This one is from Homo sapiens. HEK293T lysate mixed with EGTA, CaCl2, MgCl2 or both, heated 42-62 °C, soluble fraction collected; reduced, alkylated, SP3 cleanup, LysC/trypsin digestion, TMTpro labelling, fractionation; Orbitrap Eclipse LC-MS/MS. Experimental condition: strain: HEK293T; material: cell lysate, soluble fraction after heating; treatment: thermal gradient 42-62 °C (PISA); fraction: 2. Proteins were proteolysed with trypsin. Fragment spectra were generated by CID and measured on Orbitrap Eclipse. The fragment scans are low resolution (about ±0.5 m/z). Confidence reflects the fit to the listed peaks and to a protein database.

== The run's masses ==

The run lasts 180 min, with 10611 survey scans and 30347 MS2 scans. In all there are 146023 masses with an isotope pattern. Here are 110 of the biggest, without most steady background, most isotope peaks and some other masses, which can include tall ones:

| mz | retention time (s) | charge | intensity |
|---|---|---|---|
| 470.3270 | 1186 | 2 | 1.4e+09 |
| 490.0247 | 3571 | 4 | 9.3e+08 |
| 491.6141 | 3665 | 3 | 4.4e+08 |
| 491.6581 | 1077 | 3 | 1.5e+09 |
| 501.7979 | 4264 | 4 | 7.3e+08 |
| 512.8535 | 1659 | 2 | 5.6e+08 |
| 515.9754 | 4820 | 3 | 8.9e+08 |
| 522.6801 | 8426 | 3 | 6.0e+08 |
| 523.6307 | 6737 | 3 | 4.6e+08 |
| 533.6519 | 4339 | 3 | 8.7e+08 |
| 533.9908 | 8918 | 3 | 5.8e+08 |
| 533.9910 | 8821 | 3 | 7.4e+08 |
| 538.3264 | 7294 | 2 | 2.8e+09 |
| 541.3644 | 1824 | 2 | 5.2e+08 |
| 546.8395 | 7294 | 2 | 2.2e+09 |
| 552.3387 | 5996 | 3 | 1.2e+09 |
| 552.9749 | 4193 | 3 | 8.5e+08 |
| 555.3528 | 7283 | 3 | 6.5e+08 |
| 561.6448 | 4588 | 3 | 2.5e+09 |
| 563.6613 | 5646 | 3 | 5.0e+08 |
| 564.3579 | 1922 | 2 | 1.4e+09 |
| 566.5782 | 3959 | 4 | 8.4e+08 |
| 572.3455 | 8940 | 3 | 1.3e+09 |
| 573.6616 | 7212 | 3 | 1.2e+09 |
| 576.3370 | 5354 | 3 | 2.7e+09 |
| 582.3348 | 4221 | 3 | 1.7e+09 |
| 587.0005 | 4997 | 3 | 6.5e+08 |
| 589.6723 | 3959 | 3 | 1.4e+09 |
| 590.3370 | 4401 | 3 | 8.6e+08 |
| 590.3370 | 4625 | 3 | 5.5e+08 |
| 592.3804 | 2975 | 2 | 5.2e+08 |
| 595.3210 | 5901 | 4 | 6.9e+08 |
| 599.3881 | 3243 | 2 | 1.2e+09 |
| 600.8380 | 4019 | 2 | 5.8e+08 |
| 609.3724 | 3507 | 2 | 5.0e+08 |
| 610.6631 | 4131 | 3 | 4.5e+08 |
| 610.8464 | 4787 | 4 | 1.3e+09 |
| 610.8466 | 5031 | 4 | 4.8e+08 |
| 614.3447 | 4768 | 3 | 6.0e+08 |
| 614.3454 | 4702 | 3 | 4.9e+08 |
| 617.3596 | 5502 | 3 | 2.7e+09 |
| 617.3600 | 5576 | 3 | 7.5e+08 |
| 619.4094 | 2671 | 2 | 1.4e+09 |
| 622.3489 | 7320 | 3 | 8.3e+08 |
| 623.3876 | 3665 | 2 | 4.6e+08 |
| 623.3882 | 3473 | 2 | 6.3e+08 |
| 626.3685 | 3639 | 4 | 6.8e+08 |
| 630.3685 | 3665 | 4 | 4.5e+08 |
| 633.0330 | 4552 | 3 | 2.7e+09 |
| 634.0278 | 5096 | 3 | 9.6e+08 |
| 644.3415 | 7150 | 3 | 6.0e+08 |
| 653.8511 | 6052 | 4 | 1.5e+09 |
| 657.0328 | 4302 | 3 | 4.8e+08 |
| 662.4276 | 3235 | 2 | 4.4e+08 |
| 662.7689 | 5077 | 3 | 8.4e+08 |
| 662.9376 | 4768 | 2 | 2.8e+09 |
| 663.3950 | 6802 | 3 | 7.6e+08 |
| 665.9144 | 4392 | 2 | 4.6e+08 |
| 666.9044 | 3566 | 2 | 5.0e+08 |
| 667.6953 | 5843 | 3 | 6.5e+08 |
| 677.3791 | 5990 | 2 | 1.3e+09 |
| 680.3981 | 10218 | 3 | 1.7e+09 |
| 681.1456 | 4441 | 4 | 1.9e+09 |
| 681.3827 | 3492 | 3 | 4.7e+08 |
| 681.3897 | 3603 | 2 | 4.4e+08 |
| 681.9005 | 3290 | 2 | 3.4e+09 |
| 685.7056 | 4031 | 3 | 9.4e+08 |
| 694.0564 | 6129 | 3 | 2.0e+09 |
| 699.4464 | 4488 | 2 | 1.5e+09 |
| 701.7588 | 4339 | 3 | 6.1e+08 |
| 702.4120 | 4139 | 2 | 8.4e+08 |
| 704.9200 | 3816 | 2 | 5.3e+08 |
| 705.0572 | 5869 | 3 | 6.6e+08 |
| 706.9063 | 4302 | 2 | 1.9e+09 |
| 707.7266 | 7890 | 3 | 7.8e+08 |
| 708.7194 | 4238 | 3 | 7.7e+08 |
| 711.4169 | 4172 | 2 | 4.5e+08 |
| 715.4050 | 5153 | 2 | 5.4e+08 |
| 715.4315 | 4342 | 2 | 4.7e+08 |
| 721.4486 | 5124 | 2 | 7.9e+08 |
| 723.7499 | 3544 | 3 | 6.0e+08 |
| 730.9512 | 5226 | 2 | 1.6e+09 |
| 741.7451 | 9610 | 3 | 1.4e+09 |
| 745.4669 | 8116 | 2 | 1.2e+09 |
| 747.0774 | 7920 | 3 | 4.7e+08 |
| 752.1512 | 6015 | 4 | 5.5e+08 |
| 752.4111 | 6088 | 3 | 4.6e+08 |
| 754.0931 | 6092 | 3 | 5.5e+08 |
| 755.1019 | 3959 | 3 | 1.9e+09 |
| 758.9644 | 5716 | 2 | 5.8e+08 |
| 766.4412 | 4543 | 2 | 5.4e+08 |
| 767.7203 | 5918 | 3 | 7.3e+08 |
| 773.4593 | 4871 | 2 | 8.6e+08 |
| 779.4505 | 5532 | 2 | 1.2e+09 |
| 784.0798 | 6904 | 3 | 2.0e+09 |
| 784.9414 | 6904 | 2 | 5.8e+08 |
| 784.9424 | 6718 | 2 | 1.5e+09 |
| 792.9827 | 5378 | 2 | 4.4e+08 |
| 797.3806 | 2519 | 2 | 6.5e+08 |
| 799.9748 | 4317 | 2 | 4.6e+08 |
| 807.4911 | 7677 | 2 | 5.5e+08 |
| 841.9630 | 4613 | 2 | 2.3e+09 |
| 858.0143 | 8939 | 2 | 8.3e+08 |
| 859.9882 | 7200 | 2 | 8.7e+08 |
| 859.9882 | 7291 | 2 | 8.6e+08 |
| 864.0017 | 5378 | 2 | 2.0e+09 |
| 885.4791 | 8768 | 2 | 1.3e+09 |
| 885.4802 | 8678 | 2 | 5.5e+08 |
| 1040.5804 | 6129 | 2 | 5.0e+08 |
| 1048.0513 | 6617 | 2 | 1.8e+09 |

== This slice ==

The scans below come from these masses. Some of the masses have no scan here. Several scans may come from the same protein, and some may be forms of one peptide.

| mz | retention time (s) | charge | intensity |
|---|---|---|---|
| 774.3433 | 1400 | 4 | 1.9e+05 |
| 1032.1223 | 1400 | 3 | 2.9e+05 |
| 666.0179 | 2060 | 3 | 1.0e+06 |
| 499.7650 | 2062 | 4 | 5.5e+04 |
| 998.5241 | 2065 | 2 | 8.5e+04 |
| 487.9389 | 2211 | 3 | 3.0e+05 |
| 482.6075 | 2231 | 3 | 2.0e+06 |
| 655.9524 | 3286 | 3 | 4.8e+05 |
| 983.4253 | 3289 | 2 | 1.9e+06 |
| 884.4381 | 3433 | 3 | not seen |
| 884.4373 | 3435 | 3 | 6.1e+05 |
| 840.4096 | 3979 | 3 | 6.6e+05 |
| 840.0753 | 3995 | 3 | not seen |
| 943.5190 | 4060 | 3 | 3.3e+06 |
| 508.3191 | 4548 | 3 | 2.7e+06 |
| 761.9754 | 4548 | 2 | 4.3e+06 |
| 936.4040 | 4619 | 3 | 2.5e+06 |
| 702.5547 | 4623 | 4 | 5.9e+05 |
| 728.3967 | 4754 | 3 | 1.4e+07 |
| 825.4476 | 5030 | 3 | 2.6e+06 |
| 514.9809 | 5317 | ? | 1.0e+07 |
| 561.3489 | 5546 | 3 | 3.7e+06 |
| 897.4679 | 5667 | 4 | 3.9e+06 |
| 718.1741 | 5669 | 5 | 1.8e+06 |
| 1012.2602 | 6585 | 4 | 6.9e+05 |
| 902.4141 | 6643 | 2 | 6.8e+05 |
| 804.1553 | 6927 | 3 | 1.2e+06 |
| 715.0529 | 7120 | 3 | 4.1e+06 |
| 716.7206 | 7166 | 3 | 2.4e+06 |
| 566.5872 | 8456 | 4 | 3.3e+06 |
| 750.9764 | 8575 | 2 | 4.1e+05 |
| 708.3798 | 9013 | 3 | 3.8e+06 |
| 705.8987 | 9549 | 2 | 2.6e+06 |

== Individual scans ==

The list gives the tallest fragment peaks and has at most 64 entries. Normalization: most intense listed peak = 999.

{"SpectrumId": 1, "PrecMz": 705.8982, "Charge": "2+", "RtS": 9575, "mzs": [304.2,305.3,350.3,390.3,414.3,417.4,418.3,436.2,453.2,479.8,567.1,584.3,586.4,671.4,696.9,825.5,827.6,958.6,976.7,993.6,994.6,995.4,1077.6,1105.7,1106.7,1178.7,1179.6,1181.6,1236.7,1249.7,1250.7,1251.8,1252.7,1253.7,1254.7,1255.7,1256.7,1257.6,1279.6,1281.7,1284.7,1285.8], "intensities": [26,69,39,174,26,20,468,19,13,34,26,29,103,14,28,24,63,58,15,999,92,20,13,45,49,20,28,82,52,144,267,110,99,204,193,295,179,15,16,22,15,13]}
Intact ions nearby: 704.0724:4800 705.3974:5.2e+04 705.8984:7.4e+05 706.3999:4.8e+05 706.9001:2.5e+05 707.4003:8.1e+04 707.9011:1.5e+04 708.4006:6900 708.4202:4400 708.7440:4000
First choice: [TMTpro]-LPALQMFMR (0.99)
Peak identities:
- 390.3: a1
- 418.3: b1
- 436.2: y3-NH3
- 453.2: y3
- 584.3: y4
- 586.4: b3
- 696.9: precursor-H2O++
- 825.5: y6
- 827.6: b5
- 958.6: b6
- 993.6: y8
- 994.6: y8 isotope
- 1105.7: b7
- 1236.7: b8

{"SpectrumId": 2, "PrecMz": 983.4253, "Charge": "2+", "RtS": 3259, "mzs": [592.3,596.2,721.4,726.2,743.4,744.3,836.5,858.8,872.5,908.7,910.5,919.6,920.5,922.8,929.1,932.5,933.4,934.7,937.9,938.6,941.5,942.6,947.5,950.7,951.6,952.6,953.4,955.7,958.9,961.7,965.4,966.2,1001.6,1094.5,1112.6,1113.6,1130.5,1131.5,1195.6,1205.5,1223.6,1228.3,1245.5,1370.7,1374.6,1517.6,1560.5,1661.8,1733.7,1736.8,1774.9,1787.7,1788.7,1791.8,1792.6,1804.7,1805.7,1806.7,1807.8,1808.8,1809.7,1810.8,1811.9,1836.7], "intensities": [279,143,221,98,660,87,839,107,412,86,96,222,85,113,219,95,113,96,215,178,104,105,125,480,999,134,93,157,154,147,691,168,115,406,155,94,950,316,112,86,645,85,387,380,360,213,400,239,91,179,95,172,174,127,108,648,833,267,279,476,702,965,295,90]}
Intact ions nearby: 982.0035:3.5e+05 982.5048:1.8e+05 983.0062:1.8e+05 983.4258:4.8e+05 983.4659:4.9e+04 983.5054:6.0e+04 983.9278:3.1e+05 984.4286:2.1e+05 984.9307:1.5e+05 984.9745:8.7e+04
First choice: [TMTpro]-TGEEDEEEFFC[Carbamidomethyl]NR (0.99)
Peak identities:
- 592.3: b3
- 596.2: y4
- 721.4: b4
- 743.4: y5
- 744.3: y5 isotope
- 836.5: b5
- 872.5: y6
- 947.5: b6-H2O
- 965.4: b6
- 966.2: b6 isotope
- 1001.6: y7
- 1094.5: b7
- 1130.5: y8
- 1131.5: y8 isotope
- 1195.6: a8
- 1205.5: b8-H2O
- 1223.6: b8
- 1245.5: y9
- 1370.7: b9
- 1374.6: y10
- 1517.6: b10
- 1560.5: y12
- 1791.8: b12
- 1792.6: b12 isotope

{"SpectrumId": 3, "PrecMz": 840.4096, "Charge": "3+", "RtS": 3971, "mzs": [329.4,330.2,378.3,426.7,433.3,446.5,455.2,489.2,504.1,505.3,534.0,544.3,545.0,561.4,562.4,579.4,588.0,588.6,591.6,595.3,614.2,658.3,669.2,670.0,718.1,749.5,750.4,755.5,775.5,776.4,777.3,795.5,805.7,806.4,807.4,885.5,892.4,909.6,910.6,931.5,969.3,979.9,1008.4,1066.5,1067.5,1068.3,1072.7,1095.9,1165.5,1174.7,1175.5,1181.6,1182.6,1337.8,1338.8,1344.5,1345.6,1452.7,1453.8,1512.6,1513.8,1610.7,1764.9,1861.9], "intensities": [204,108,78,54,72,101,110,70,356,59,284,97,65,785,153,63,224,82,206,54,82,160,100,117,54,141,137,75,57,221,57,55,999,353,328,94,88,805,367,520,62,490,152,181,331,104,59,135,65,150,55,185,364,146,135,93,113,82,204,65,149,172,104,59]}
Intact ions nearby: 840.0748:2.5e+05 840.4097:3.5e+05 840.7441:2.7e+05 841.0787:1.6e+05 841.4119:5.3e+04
First choice: [TMTpro]-AGAGPPPGPPAYDPYGPYC[Carbamidomethyl]PGR picked at isotope +1 (0.99)
Peak identities:
- 329.4: y3
- 378.3: b6++
- 426.7: b7++
- 433.3: b2
- 489.2: y4
- 534.0: y9++
- 561.4: b4
- 562.4: b4 isotope
- 588.0: b11++
- 591.6: y10++
- 658.3: b5
- 669.2: b12++
- 718.1: b13-H2O++
- 749.5: y6
- 755.5: b6
- 775.5: b14++
- 805.7: y14++
- 806.4: y7
- 885.5: b16++
- 909.6: b8
- 910.6: b8 isotope
- 969.3: y8
- 979.9: y18++
- 1008.4: y19++
- 1066.5: y9
- 1095.9: b19++
- 1174.7: b11
- 1175.5: b11 isotope
- 1181.6: y10
- 1337.8: b12
- 1338.8: b12 isotope
- 1344.5: y11
- 1452.7: b13
- 1512.6: y13

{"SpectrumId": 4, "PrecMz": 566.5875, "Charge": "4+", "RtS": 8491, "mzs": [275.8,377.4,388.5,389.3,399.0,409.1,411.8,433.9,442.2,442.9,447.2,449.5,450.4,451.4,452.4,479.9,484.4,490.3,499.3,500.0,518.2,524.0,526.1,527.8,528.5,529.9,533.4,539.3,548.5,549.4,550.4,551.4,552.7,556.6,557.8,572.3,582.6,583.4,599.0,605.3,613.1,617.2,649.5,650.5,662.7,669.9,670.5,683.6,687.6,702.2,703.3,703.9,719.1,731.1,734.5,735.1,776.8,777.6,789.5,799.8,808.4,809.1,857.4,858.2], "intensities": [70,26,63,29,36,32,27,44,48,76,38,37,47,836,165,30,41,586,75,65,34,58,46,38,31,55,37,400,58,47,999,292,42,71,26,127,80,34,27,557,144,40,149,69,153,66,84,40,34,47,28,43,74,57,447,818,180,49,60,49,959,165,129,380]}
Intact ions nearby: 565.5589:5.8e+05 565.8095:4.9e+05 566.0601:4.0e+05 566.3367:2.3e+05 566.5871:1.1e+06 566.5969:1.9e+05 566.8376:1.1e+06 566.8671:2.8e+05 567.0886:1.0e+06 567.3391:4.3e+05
First choice: [TMTpro]-HEVTILGGLNEFVVK[TMTpro] (0.99)
Peak identities:
- 442.2: b1
- 451.4: y1
- 452.4: y1 isotope
- 550.4: y2
- 551.4: y2 isotope
- 605.3: y8++
- 613.1: b9++
- 649.5: y3
- 650.5: y3 isotope
- 670.5: b3
- 734.5: b11++
- 808.4: b12++
- 857.4: b13++

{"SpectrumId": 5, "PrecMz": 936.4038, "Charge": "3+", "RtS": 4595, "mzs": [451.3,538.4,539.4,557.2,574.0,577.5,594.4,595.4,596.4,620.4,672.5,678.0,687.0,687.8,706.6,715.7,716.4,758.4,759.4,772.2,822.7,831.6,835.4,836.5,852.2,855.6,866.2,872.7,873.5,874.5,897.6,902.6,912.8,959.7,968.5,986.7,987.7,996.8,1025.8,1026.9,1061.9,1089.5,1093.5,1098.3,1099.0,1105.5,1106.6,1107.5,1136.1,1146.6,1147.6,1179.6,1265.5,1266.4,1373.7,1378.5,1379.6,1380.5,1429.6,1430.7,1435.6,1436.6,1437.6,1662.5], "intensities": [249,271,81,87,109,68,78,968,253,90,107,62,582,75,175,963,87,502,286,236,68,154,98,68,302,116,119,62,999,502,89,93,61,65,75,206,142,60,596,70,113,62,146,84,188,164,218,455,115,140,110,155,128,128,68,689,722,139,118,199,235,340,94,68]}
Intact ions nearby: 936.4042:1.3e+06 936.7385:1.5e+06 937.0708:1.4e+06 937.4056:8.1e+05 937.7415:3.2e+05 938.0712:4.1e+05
First choice: WFHNAC[Carbamidomethyl]C[Carbamidomethyl]EC[Carbamidomethyl]IGPEC[Carbamidomethyl]IDYGSK[TMTpro] (0.99)
Peak identities:
- 451.3: y1
- 538.4: y2
- 539.4: y2 isotope
- 574.0: y7++
- 577.5: y3-H2O
- 595.4: y3
- 596.4: y3 isotope
- 687.0: y9++
- 715.7: y10++
- 758.4: y4
- 759.4: y4 isotope
- 772.2: y11++
- 831.6: b13++
- 852.2: y12++
- 855.6: y5-H2O
- 873.5: y5
- 874.5: y5 isotope
- 902.6: b14-H2O++
- 986.7: y6
- 987.7: y6 isotope
- 996.8: y14++
- 1025.8: b16++
- 1105.5: b8
- 1146.6: y7
- 1147.6: y7 isotope
- 1265.5: b9
- 1266.4: b9 isotope
- 1378.5: b10
- 1379.6: b10 isotope
- 1429.6: y10
- 1435.6: b11

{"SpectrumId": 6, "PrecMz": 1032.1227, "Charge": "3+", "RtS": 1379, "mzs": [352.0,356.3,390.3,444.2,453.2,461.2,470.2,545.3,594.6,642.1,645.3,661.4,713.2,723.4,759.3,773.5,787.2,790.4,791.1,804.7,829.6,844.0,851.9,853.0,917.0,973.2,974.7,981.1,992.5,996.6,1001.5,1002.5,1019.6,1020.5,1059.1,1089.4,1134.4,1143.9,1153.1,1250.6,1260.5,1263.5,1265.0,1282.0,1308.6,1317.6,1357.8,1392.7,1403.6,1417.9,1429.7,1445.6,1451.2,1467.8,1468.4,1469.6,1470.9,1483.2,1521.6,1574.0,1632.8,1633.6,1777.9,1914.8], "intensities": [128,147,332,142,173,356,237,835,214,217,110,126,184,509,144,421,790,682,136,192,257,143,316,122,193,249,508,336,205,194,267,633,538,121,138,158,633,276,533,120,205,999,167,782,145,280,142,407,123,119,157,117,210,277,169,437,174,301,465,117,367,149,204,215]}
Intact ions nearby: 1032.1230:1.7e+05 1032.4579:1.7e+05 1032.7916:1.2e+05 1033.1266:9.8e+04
First choice: [TMTpro]-RGGPGGGMDVEQQEEEDNDEEAAAGSR (0.99)
Peak identities:
- 390.3: y4
- 444.2: y5-NH3
- 453.2: y9++
- 461.2: y5
- 545.3: b9++
- 661.4: y7
- 723.4: b12++
- 787.2: b13++
- 790.4: y8
- 851.9: b14++
- 974.7: b8
- 981.1: b16++
- 1001.5: y10-H2O
- 1019.6: y10
- 1020.5: y10 isotope
- 1089.4: b9
- 1134.4: y11
- 1153.1: b19++
- 1260.5: y24++
- 1263.5: y12
- 1282.0: b21++
- 1308.6: b22-H2O++ or y26-H2O++
- 1392.7: y13
- 1445.6: b12
- 1521.6: y14
- 1777.9: y16

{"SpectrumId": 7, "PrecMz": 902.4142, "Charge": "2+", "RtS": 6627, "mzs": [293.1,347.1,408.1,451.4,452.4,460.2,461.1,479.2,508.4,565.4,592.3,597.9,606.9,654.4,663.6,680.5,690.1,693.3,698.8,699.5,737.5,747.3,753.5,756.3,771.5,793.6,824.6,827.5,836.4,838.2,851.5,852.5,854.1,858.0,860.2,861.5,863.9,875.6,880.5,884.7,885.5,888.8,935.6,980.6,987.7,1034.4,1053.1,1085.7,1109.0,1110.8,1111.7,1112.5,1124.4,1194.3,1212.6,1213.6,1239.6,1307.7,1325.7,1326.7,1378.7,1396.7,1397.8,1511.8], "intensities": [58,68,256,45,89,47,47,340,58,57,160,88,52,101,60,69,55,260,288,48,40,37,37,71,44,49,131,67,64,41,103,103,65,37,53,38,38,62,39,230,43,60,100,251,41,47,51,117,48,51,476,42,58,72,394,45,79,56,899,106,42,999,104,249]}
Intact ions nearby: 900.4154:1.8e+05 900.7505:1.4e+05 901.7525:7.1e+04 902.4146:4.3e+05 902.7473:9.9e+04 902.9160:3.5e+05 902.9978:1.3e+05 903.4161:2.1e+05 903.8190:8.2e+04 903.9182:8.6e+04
First choice: [TMTpro]-FLDGNEMTLADC[Carbamidomethyl]N (0.99)
Peak identities:
- 293.1: y2
- 408.1: y3
- 452.4: b1
- 461.1: y4-H2O
- 479.2: y4
- 565.4: b2
- 592.3: y5
- 680.5: b3
- 693.3: y6
- 737.5: b4
- 824.6: y7
- 851.5: b5
- 980.6: b6
- 1111.7: b7
- 1112.5: b7 isotope
- 1124.4: y10
- 1212.6: b8
- 1213.6: b8 isotope
- 1239.6: y11
- 1307.7: b9-H2O
- 1325.7: b9
- 1326.7: b9 isotope
- 1378.7: b10-H2O
- 1396.7: b10
- 1397.8: b10 isotope
- 1511.8: b11

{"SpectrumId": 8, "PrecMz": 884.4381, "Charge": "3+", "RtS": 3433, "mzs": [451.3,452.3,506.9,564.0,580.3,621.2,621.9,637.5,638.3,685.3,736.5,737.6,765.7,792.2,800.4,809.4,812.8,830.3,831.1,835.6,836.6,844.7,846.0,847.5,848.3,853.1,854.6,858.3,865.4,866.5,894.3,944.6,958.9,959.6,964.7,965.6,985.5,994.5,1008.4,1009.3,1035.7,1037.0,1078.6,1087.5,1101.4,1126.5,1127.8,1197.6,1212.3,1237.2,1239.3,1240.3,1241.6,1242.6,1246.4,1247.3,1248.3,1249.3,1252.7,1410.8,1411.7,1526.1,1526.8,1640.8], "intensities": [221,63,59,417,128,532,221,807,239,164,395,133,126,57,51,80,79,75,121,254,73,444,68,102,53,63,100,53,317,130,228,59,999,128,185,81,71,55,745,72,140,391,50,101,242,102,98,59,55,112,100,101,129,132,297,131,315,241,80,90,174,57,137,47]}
First choice: [TMTpro]-RNYSWDDQC[Carbamidomethyl]SAVEVGEK[TMTpro] (0.99)
Peak identities:
- 451.3: y1
- 452.3: y1 isotope
- 564.0: b6++
- 580.3: y2
- 621.2: b7++
- 637.5: y3
- 638.3: y3 isotope
- 685.3: b8++
- 736.5: y4
- 737.6: y4 isotope
- 765.7: b9++
- 835.6: b11-H2O++
- 844.7: b11++
- 847.5: y5-H2O
- 848.3: y5-H2O isotope
- 865.4: y5
- 866.5: y5 isotope
- 894.3: b12++
- 958.9: b13++
- 964.7: y6
- 965.6: y6 isotope
- 994.5: b5-NH3
- 1008.4: b14++
- 1035.7: y7
- 1037.0: b15++
- 1101.4: b16++
- 1126.5: b6
- 1241.6: b7
- 1410.8: y10
- 1526.1: y11
- 1640.8: y12

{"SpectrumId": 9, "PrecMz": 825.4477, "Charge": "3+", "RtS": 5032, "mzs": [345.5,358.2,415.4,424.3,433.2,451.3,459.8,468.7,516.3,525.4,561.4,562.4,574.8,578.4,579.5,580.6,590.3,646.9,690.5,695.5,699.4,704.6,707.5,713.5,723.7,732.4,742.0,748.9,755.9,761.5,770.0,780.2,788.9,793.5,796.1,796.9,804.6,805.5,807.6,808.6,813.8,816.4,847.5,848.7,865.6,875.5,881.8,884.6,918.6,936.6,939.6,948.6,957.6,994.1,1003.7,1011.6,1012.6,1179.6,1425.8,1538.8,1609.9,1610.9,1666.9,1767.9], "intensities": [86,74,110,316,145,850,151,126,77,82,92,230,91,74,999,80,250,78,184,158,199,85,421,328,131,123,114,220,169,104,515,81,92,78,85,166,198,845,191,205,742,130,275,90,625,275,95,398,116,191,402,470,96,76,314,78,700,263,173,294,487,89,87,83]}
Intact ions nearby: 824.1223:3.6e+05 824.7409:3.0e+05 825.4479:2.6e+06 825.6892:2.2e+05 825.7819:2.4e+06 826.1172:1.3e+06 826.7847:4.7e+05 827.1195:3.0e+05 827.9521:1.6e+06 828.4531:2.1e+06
First choice: LVQENQWLREELAGTQQK[TMTpro] (0.99)
Peak identities:
- 451.3: y1
- 516.3: y7-H2O++
- 525.4: y7++
- 561.4: y2-H2O
- 562.4: y2-NH3
- 579.5: y2
- 580.6: y2 isotope
- 690.5: y3-NH3
- 704.6: b11-H2O++
- 707.5: y3
- 713.5: b11++
- 723.7: y10-H2O++
- 732.4: y10++
- 770.0: b12++
- 780.2: y11-H2O++
- 788.9: y11++
- 805.5: b13++
- 808.6: y4
- 847.5: y5-H2O
- 848.7: y5-H2O isotope
- 865.6: y5
- 884.6: b15++
- 918.6: y6-H2O
- 936.6: y6
- 939.6: b16-H2O++
- 948.6: b16++
- 994.1: y14-H2O++
- 1011.6: b8
- 1012.6: b17++
- 1425.8: b11
- 1538.8: b12
- 1609.9: b13
- 1610.9: b13 isotope
- 1666.9: b14
- 1767.9: b15

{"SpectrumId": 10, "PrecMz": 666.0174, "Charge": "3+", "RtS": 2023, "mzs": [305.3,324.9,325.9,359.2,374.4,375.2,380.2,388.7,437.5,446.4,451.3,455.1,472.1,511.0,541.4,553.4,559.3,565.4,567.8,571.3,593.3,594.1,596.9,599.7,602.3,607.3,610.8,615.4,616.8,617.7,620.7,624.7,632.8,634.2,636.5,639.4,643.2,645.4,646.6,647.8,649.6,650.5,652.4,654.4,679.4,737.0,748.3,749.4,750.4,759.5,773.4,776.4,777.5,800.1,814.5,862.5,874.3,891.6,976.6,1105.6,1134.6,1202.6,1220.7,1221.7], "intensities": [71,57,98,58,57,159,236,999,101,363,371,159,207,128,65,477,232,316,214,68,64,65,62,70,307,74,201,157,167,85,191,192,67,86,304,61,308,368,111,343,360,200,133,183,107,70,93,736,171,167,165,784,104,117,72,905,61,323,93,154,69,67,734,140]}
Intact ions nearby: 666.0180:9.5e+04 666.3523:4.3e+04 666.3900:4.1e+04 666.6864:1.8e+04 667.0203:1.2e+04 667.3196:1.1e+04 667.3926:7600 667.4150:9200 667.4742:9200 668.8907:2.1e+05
First choice: [TMTpro]-C[Carbamidomethyl]NAVINEDPNNK[TMTpro] (0.99)
Peak identities:
- 325.9: b3++
- 375.2: b4++
- 388.7: y4++
- 446.4: y5++
- 451.3: y1
- 511.0: y6++
- 553.4: b7++
- 559.3: y7-NH3++ or y7-H2O++
- 565.4: y2
- 567.8: y7++
- 610.8: b8++
- 615.4: y8-H2O++
- 624.7: y8++
- 679.4: y3
- 749.4: b4
- 750.4: b4 isotope
- 759.5: y4-NH3
- 773.4: b11++
- 776.4: y4
- 777.5: y4 isotope
- 862.5: b5
- 891.6: y5
- 976.6: b6
- 1105.6: b7
- 1134.6: y7
- 1202.6: b8-H2O
- 1220.7: b8
- 1221.7: b8 isotope

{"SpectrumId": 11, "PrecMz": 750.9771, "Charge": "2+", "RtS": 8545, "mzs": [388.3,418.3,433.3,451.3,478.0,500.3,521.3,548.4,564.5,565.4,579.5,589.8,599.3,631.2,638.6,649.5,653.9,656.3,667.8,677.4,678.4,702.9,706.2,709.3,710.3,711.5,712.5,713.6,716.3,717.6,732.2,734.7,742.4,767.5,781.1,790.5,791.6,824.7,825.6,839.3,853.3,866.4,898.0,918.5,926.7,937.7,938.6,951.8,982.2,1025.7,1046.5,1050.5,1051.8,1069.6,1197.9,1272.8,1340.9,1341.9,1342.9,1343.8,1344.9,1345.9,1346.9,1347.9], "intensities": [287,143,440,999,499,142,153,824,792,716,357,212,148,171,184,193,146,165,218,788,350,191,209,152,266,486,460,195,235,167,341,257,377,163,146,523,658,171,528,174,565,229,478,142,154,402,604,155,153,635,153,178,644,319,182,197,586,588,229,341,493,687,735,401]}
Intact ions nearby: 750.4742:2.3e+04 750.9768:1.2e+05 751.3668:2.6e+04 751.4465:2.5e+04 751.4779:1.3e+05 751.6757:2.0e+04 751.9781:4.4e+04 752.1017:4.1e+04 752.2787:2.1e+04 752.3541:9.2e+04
First choice: [TMTpro]-QMLLFLK[TMTpro] (0.98)
Peak identities:
- 433.3: b1
- 451.3: y1
- 564.5: y2
- 649.5: a3
- 677.4: b3
- 678.4: b3 isotope
- 711.5: y3
- 742.4: precursor-H2O++
- 790.5: b4
- 824.7: y4
- 937.7: y5

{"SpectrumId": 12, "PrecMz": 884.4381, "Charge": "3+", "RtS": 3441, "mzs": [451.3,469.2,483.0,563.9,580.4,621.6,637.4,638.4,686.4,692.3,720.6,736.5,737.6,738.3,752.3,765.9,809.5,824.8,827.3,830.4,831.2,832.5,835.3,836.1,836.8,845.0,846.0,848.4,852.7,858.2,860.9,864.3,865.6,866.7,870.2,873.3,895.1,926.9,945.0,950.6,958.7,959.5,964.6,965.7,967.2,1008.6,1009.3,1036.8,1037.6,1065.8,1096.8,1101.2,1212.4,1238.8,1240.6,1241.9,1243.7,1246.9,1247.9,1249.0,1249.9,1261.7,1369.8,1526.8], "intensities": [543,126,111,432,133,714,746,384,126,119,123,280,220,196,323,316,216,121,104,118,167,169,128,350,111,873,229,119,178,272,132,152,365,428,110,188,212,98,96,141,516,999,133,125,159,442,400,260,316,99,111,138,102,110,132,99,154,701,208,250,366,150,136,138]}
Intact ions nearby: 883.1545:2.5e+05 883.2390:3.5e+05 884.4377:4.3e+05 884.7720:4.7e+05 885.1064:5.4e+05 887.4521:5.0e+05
Same precursor as scan 8 and at about the same time. Recurring here: that scan's b15++, b16++, y1, y2, y3, y4, y5 and y6.
First choice: [TMTpro]-RNYSWDDQC[Carbamidomethyl]SAVEVGEK[TMTpro] (0.99)
Peak identities:
- 451.3: y1
- 483.0: y6++
- 563.9: b6++
- 580.4: y2
- 621.6: b7++
- 637.4: y3
- 638.4: y3 isotope
- 736.5: y4
- 738.3: b3
- 865.6: y5
- 958.7: b13++
- 964.6: y6
- 1036.8: b15++
- 1101.2: b16++
- 1369.8: b8

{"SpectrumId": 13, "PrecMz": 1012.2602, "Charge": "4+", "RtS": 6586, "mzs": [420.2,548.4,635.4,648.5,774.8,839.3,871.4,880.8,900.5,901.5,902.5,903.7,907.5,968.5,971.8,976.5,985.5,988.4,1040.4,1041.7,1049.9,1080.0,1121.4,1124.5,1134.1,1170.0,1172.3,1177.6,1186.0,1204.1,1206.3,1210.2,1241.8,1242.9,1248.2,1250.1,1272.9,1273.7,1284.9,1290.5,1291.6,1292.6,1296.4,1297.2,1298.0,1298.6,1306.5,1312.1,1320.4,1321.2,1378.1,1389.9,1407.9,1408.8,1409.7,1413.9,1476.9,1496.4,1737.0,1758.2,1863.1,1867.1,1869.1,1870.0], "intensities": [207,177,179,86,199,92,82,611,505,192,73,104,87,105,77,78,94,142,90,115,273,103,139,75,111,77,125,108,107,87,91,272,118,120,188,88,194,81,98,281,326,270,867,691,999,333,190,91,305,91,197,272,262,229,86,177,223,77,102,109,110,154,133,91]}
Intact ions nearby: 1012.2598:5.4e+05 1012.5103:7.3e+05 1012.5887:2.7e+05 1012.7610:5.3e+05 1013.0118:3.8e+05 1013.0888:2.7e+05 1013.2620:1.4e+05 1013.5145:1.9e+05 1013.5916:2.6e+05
First choice: [TMTpro]-DISSSLNSLADSNAREFEEESK[TMTpro]QPGVSEQQR (0.90)
Peak identities:
- 420.2: b1
- 774.8: y11++
- 880.8: y20+++
- 900.5: y8
- 901.5: y8 isotope
- 903.7: y13++
- 907.5: b6
- 1041.7: y15++
- 1049.9: b23+++
- 1121.4: b18++
- 1134.1: b26+++
- 1172.3: y29+++
- 1186.0: b19++
- 1206.3: b28+++
- 1250.1: b20++
- 1284.9: b21-H2O++
- 1291.6: b30+++
- 1320.4: y20++
- 1378.1: y21++
- 1389.9: b11-H2O
- 1407.9: b11
- 1408.8: b11 isotope
- 1476.9: b12-H2O

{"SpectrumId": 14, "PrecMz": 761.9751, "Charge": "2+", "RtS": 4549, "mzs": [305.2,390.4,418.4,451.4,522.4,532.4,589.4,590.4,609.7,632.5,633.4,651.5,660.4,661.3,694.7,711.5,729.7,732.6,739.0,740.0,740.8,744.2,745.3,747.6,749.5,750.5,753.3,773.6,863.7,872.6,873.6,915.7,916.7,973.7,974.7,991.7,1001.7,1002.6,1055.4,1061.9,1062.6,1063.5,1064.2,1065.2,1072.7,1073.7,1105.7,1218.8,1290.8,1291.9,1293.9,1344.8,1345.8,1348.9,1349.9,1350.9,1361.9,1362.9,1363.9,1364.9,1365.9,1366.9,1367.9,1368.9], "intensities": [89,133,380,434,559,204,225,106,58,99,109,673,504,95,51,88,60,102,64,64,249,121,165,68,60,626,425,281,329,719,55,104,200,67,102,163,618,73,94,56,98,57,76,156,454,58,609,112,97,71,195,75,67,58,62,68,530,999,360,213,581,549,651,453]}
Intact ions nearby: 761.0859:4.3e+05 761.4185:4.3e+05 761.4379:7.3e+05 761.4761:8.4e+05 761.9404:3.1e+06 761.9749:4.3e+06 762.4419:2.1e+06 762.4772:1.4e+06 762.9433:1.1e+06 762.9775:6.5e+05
First choice: [TMTpro]-LNQLVEAK[TMTpro] (0.99)
Peak identities:
- 390.4: a1
- 418.4: b1
- 451.4: y1
- 522.4: y2
- 532.4: b2
- 632.5: a3
- 633.4: y3-H2O
- 651.5: y3
- 660.4: b3
- 661.3: b3 isotope
- 750.5: y4
- 753.3: precursor-H2O++
- 773.6: b4
- 863.7: y5
- 872.6: b5
- 873.6: b5 isotope
- 974.7: y6-NH3
- 991.7: y6
- 1001.7: b6
- 1002.6: b6 isotope
- 1072.7: b7
- 1073.7: b7 isotope
- 1105.7: y7

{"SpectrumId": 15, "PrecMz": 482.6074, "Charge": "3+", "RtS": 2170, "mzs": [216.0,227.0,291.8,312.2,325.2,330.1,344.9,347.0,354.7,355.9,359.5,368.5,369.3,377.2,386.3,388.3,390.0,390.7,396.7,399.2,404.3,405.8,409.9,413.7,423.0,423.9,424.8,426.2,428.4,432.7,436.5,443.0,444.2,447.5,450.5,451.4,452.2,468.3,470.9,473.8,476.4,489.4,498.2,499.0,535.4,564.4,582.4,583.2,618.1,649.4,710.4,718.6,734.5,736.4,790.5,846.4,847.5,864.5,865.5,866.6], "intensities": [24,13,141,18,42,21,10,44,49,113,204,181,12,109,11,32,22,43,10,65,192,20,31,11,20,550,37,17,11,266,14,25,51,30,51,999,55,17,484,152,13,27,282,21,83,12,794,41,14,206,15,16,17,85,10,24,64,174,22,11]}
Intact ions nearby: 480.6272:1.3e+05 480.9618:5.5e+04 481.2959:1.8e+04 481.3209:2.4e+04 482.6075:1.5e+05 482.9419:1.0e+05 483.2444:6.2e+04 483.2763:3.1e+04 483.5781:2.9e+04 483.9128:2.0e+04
First choice: [TMTpro]-VMNSQMK[TMTpro] (0.99)
Peak identities:
- 291.8: y2++
- 355.9: y3++
- 399.2: y4++
- 404.3: b1
- 423.9: b5-H2O++
- 432.7: b5++
- 451.4: y1
- 452.2: y1 isotope
- 489.4: b6-H2O++
- 498.2: b6++
- 535.4: b2
- 582.4: y2
- 583.2: y2 isotope
- 649.4: b3
- 736.4: b4
- 847.5: b5-NH3
- 864.5: b5
- 865.5: b5 isotope

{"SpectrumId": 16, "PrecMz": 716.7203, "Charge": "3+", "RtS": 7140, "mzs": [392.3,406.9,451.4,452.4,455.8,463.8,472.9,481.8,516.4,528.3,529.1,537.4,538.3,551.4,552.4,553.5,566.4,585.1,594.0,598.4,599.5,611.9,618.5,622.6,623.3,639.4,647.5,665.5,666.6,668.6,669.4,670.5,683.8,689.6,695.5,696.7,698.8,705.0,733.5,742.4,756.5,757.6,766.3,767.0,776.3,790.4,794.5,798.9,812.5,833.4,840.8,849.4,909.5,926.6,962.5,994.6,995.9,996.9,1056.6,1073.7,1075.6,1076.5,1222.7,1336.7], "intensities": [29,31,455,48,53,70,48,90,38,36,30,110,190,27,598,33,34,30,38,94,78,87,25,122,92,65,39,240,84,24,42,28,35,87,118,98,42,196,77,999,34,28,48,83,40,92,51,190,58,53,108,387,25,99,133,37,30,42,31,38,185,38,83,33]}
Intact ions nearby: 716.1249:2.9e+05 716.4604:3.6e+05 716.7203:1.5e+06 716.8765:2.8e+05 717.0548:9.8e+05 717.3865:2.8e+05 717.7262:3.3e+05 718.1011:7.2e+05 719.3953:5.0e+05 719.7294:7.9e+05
First choice: [TMTpro]-SPNTEEIFNM[Oxidation]LTK[TMTpro] (0.99)
Peak identities:
- 392.3: b1
- 406.9: y4++
- 451.4: y1
- 452.4: y1 isotope
- 463.8: y5++
- 472.9: b6-H2O++
- 481.8: b6++
- 537.4: y6++
- 538.3: b7++
- 552.4: y2
- 553.5: y2 isotope
- 594.0: y7++
- 611.9: b8++
- 647.5: y3-H2O
- 665.5: y3
- 666.6: y3 isotope
- 733.5: b10-H2O++
- 742.4: b10++
- 794.5: y4-H2O
- 798.9: b11++
- 812.5: y4
- 833.4: b5
- 840.8: b12-H2O++
- 849.4: b12++
- 909.5: y5-NH3
- 926.6: y5
- 962.5: b6
- 1073.7: y6
- 1075.6: b7
- 1076.5: b7 isotope
- 1222.7: b8
- 1336.7: b9

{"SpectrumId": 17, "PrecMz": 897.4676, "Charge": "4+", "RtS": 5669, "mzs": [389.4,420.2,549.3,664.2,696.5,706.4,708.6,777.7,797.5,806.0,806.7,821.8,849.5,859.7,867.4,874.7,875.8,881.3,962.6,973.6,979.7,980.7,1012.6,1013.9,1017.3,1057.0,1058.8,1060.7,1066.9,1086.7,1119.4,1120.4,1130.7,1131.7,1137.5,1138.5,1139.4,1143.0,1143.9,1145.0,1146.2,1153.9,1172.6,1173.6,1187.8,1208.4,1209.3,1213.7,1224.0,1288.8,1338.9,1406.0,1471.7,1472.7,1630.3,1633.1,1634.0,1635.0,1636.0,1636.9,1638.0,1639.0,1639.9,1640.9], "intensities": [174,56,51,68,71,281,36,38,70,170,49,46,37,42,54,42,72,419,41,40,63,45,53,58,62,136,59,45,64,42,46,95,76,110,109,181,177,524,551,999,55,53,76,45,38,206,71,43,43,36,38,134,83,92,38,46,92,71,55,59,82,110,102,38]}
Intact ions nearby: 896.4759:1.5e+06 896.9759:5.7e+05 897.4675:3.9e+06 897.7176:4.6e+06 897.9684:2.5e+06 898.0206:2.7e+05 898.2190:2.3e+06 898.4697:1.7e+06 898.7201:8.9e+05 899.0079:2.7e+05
First choice: [TMTpro]-DEFTNTC[Carbamidomethyl]PSDK[TMTpro]EVEIAYSDVAK[TMTpro]R (0.99)
Peak identities:
- 389.4: y4++
- 420.2: b1
- 549.3: b2
- 664.2: y9++
- 696.5: b3
- 706.4: y13+++
- 777.7: y4
- 797.5: b4
- 806.0: y16+++
- 874.7: y5-H2O
- 962.6: y6-NH3
- 979.7: y6
- 980.7: y6 isotope
- 1012.6: b6
- 1017.3: b12++
- 1057.0: y22+++
- 1058.8: y13++
- 1066.9: b13++
- 1138.5: b22+++
- 1143.0: y7
- 1172.6: b7
- 1173.6: b7 isotope
- 1187.8: b15++
- 1208.4: y16++
- 1213.7: y8
- 1406.0: b19++
- 1471.7: b10
- 1472.7: b10 isotope

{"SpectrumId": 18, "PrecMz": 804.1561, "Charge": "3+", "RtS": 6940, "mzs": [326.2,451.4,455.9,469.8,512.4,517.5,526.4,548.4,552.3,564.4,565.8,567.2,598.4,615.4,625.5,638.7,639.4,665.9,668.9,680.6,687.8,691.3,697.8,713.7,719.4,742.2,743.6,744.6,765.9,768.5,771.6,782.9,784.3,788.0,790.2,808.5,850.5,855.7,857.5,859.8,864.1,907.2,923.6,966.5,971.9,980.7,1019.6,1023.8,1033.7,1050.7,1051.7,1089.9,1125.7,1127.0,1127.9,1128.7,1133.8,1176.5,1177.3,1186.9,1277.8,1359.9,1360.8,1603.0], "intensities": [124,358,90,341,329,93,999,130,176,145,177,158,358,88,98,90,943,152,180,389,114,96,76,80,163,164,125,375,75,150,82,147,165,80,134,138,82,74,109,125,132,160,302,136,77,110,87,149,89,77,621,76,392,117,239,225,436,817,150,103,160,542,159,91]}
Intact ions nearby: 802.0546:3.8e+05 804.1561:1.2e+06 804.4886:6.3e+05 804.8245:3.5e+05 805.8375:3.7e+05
First choice: [TMTpro]-K[TMTpro]NSIPEPIDPLFK[TMTpro] (0.99)
Peak identities:
- 451.4: y1
- 469.8: b3++
- 526.4: b4++
- 598.4: y2
- 639.4: b6++
- 680.6: y9++
- 687.8: b7++
- 744.6: b8++
- 771.6: y11-H2O++
- 808.5: y4
- 850.5: b10++
- 907.2: b11++
- 923.6: y5
- 971.9: b12-H2O++
- 980.7: b12++
- 1033.7: b4-H2O
- 1051.7: b4
- 1133.8: y7
- 1277.8: b6
- 1359.9: y9
- 1360.8: y9 isotope
- 1603.0: b9

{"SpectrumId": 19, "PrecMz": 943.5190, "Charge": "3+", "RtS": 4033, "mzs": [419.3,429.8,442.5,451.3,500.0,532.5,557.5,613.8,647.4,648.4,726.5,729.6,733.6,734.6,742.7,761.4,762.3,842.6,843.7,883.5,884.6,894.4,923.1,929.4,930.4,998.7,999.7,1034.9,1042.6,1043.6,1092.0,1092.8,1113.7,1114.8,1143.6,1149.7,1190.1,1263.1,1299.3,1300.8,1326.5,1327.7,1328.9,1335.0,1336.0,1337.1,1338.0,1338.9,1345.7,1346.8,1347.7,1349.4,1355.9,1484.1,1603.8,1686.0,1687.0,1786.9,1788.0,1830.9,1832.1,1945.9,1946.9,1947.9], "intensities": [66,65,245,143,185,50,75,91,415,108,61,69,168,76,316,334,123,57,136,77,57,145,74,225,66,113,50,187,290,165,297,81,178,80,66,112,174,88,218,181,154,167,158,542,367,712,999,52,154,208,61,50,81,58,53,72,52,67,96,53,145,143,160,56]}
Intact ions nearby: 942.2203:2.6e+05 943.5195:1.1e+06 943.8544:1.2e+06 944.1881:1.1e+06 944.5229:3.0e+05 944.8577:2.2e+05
First choice: [TMTpro]-GGIDNPAITSDQELDDK[TMTpro]K[TMTpro] (0.99)
Peak identities:
- 419.3: b2
- 429.8: b6++
- 442.5: y2++
- 451.3: y1
- 500.0: y3++
- 532.5: b3
- 557.5: y4++
- 647.4: b4
- 648.4: b4 isotope
- 742.7: y7++
- 761.4: b5
- 762.3: b5 isotope
- 843.7: y9++
- 883.5: y2
- 894.4: y10++
- 929.4: b7
- 930.4: b7 isotope
- 998.7: y3
- 999.7: y3 isotope
- 1034.9: y13++
- 1042.6: b8
- 1043.6: b8 isotope
- 1092.0: y14++
- 1113.7: y4
- 1114.8: y4 isotope
- 1143.6: b9
- 1327.7: b11-H2O
- 1328.9: b11-H2O isotope
- 1345.7: b11
- 1355.9: y6
- 1686.0: y9
- 1687.0: y9 isotope
- 1786.9: y10
- 1830.9: b15
- 1945.9: b16
- 1946.9: b16 isotope

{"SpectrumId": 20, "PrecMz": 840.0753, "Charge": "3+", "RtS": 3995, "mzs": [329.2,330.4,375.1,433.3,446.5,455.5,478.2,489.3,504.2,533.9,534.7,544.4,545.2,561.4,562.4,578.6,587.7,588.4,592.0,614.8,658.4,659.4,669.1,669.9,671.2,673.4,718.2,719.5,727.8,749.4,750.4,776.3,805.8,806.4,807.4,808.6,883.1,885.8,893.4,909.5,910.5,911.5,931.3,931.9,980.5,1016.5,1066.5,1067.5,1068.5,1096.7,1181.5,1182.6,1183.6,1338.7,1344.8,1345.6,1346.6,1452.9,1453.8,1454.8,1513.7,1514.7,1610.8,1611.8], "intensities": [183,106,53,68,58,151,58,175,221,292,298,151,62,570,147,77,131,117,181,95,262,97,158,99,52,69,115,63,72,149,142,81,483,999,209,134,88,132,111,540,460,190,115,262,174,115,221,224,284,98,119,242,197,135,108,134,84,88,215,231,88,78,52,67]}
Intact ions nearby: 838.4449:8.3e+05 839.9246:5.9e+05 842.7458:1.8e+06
First choice: [TMTpro]-AGAGPPPGPPAYDPYGPYC[Carbamidomethyl]PGR (0.99)
Peak identities:
- 329.2: y3
- 375.1: y6++
- 433.3: b2
- 489.3: y4
- 533.9: y9++
- 561.4: b4
- 562.4: b4 isotope
- 658.4: b5
- 659.4: b5 isotope
- 749.4: y6
- 805.8: y14++
- 806.4: y7
- 807.4: y7 isotope
- 885.8: b16++
- 909.5: b8
- 931.3: y17++
- 1066.5: y9
- 1181.5: y10
- 1452.9: b13

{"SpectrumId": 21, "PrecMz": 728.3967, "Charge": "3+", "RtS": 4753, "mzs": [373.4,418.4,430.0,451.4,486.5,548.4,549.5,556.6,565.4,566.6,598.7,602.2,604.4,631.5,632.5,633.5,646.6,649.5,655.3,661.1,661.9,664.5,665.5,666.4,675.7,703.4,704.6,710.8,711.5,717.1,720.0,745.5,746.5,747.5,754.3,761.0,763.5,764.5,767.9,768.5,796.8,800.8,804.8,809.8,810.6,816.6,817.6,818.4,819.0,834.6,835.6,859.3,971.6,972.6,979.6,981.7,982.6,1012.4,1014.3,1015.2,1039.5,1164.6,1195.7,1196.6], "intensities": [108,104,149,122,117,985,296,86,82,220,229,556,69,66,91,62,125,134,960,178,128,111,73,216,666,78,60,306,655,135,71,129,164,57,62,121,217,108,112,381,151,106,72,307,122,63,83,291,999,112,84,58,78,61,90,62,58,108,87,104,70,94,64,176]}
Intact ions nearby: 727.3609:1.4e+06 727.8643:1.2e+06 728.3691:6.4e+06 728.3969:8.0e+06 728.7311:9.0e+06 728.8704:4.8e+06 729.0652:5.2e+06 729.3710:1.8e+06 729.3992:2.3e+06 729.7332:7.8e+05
First choice: [TMTpro]-DSTHLIC[Carbamidomethyl]AFANTPK[TMTpro] (0.99)
Peak identities:
- 373.4: b4++
- 430.0: b5++
- 451.4: y1
- 486.5: b6++
- 548.4: y2
- 549.5: y2 isotope
- 566.6: b7++
- 602.2: b8++
- 631.5: y3-H2O
- 632.5: y3-NH3
- 649.5: y3
- 666.4: b9-H2O++
- 675.7: b9++
- 710.8: b10++
- 720.0: y10++
- 745.5: b4 or y4-H2O
- 746.5: y4-NH3
- 747.5: y4-NH3 isotope
- 763.5: y4
- 764.5: y4 isotope
- 767.9: b11++
- 816.6: y5-H2O
- 817.6: y5-NH3
- 818.4: b12++
- 834.6: y5
- 971.6: b6
- 972.6: b6 isotope
- 981.7: y6
- 1195.7: y8-NH3

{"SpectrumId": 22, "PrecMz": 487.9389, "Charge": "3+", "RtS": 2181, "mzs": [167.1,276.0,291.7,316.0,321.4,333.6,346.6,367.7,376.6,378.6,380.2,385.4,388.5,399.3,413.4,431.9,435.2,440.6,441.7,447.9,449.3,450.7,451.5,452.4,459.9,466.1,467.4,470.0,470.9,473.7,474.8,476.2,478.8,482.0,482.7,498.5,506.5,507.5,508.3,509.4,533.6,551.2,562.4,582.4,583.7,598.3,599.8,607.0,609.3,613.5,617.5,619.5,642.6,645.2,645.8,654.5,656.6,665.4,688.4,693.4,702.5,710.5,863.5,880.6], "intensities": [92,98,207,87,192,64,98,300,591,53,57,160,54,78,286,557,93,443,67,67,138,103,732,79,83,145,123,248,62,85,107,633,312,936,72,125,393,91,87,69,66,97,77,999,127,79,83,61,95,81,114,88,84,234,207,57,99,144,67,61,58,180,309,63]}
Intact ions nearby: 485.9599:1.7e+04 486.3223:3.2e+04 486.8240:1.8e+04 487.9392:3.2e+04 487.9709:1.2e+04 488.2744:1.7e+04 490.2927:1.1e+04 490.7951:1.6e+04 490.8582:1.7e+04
Compared with scan 15, this peptide measures about 15.99 Da heavier. Shared peaks include that scan's y1, y2, y2++ and y4++. Shifted by that mass, divided by the ion's charge: scan 15's b2 to 551.2, b3 to 665.4, b5 to 880.6, b5++ to 440.6, b6++ to 506.5.
First choice: [TMTpro]-VM[Oxidation]NSQMK[TMTpro] (0.98)
Peak identities:
- 291.7: y2++
- 367.7: b4-H2O++
- 376.6: b4++
- 399.3: y4++
- 431.9: b5-H2O++
- 440.6: b5++
- 451.5: y1
- 452.4: y1 isotope
- 482.0: precursor-H2O+++
- 506.5: b6++
- 551.2: b2
- 582.4: y2
- 665.4: b3
- 693.4: y3-NH3
- 710.5: y3
- 880.6: b5

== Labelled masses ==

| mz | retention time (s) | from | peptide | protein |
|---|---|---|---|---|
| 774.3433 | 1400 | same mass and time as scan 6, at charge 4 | [TMTpro]-RGGPGGGMDVEQQEEEDNDEEAAAGSR | BORCS6 |
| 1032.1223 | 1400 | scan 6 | [TMTpro]-RGGPGGGMDVEQQEEEDNDEEAAAGSR | BORCS6 |
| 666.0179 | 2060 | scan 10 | [TMTpro]-C[Carbamidomethyl]NAVINEDPNNK[TMTpro] | KIF1A |
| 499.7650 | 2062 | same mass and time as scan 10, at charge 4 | [TMTpro]-C[Carbamidomethyl]NAVINEDPNNK[TMTpro] | KIF1A |
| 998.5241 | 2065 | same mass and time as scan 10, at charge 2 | [TMTpro]-C[Carbamidomethyl]NAVINEDPNNK[TMTpro] | KIF1A |
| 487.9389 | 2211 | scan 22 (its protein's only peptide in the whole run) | [TMTpro]-VM[Oxidation]NSQMK[TMTpro] | CHMP2B (rests on one peptide) |
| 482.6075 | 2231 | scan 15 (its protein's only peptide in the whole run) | [TMTpro]-VMNSQMK[TMTpro] | CHMP2B (rests on one peptide) |
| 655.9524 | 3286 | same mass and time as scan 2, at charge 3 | [TMTpro]-TGEEDEEEFFC[Carbamidomethyl]NR | RANBP2 |
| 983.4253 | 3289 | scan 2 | [TMTpro]-TGEEDEEEFFC[Carbamidomethyl]NR | RANBP2 |
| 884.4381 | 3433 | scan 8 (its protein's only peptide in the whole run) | [TMTpro]-RNYSWDDQC[Carbamidomethyl]SAVEVGEK[TMTpro] | ZFYVE9 (rests on one peptide) |
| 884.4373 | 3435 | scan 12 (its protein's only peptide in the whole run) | [TMTpro]-RNYSWDDQC[Carbamidomethyl]SAVEVGEK[TMTpro] | ZFYVE9 (rests on one peptide) |
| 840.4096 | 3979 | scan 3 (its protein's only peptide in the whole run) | [TMTpro]-AGAGPPPGPPAYDPYGPYC[Carbamidomethyl]PGR picked at isotope +1 | PRR12 (rests on one peptide) |
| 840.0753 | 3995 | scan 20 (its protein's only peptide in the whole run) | [TMTpro]-AGAGPPPGPPAYDPYGPYC[Carbamidomethyl]PGR | PRR12 (rests on one peptide) |
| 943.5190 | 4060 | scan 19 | [TMTpro]-GGIDNPAITSDQELDDK[TMTpro]K[TMTpro] | ARHGAP5 |
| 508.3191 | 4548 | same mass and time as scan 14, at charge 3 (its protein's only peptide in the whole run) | [TMTpro]-LNQLVEAK[TMTpro] | CDC23 (rests on one peptide) |
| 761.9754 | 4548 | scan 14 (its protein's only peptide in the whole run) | [TMTpro]-LNQLVEAK[TMTpro] | CDC23 (rests on one peptide) |
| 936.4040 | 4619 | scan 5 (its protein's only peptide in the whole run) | WFHNAC[Carbamidomethyl]C[Carbamidomethyl]EC[Carbamidomethyl]IGPEC[Carbamidomethyl]IDYGSK[TMTpro] | TWSG1 (rests on one peptide) |
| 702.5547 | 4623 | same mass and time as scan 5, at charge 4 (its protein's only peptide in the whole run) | WFHNAC[Carbamidomethyl]C[Carbamidomethyl]EC[Carbamidomethyl]IGPEC[Carbamidomethyl]IDYGSK[TMTpro] | TWSG1 (rests on one peptide) |
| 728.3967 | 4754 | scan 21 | [TMTpro]-DSTHLIC[Carbamidomethyl]AFANTPK[TMTpro] | XRCC1 |
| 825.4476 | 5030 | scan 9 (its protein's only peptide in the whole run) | LVQENQWLREELAGTQQK[TMTpro] | KLC2 (rests on one peptide) |
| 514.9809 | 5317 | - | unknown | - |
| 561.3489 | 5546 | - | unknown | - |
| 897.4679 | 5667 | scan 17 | [TMTpro]-DEFTNTC[Carbamidomethyl]PSDK[TMTpro]EVEIAYSDVAK[TMTpro]R | CLIC4 |
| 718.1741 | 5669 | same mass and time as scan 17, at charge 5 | [TMTpro]-DEFTNTC[Carbamidomethyl]PSDK[TMTpro]EVEIAYSDVAK[TMTpro]R | CLIC4 |
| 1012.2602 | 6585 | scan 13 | [TMTpro]-DISSSLNSLADSNAREFEEESK[TMTpro]QPGVSEQQR | MTA2 |
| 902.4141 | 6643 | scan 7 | [TMTpro]-FLDGNEMTLADC[Carbamidomethyl]N | CLIC4 |
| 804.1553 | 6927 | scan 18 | [TMTpro]-K[TMTpro]NSIPEPIDPLFK[TMTpro] | RANBP2 (or a close relative) |
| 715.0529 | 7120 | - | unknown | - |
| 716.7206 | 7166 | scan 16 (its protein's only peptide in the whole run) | [TMTpro]-SPNTEEIFNM[Oxidation]LTK[TMTpro] | SUPT6H (rests on one peptide) |
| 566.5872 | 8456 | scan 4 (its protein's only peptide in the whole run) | [TMTpro]-HEVTILGGLNEFVVK[TMTpro] | UBE2H (rests on one peptide) |
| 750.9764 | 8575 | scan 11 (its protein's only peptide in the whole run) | [TMTpro]-QMLLFLK[TMTpro] | MTERF3 (rests on one peptide) |
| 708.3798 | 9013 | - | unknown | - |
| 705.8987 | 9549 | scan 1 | [TMTpro]-LPALQMFMR | MPP1 |

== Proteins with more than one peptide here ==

- Scans 2 and 18: 2 peptides of E3 SUMO-protein ligase RanBP2 (RANBP2, P49792). These scans cover residues 619-631 and 1186-1198 of its 3224 residues. 1 of the peptides could also come from a close relative.
- Scans 7 and 17: 2 peptides of Chloride intracellular channel protein 4 (CLIC4, Q9Y696). These scans cover residues 178-190 and 228-250 of its 253 residues.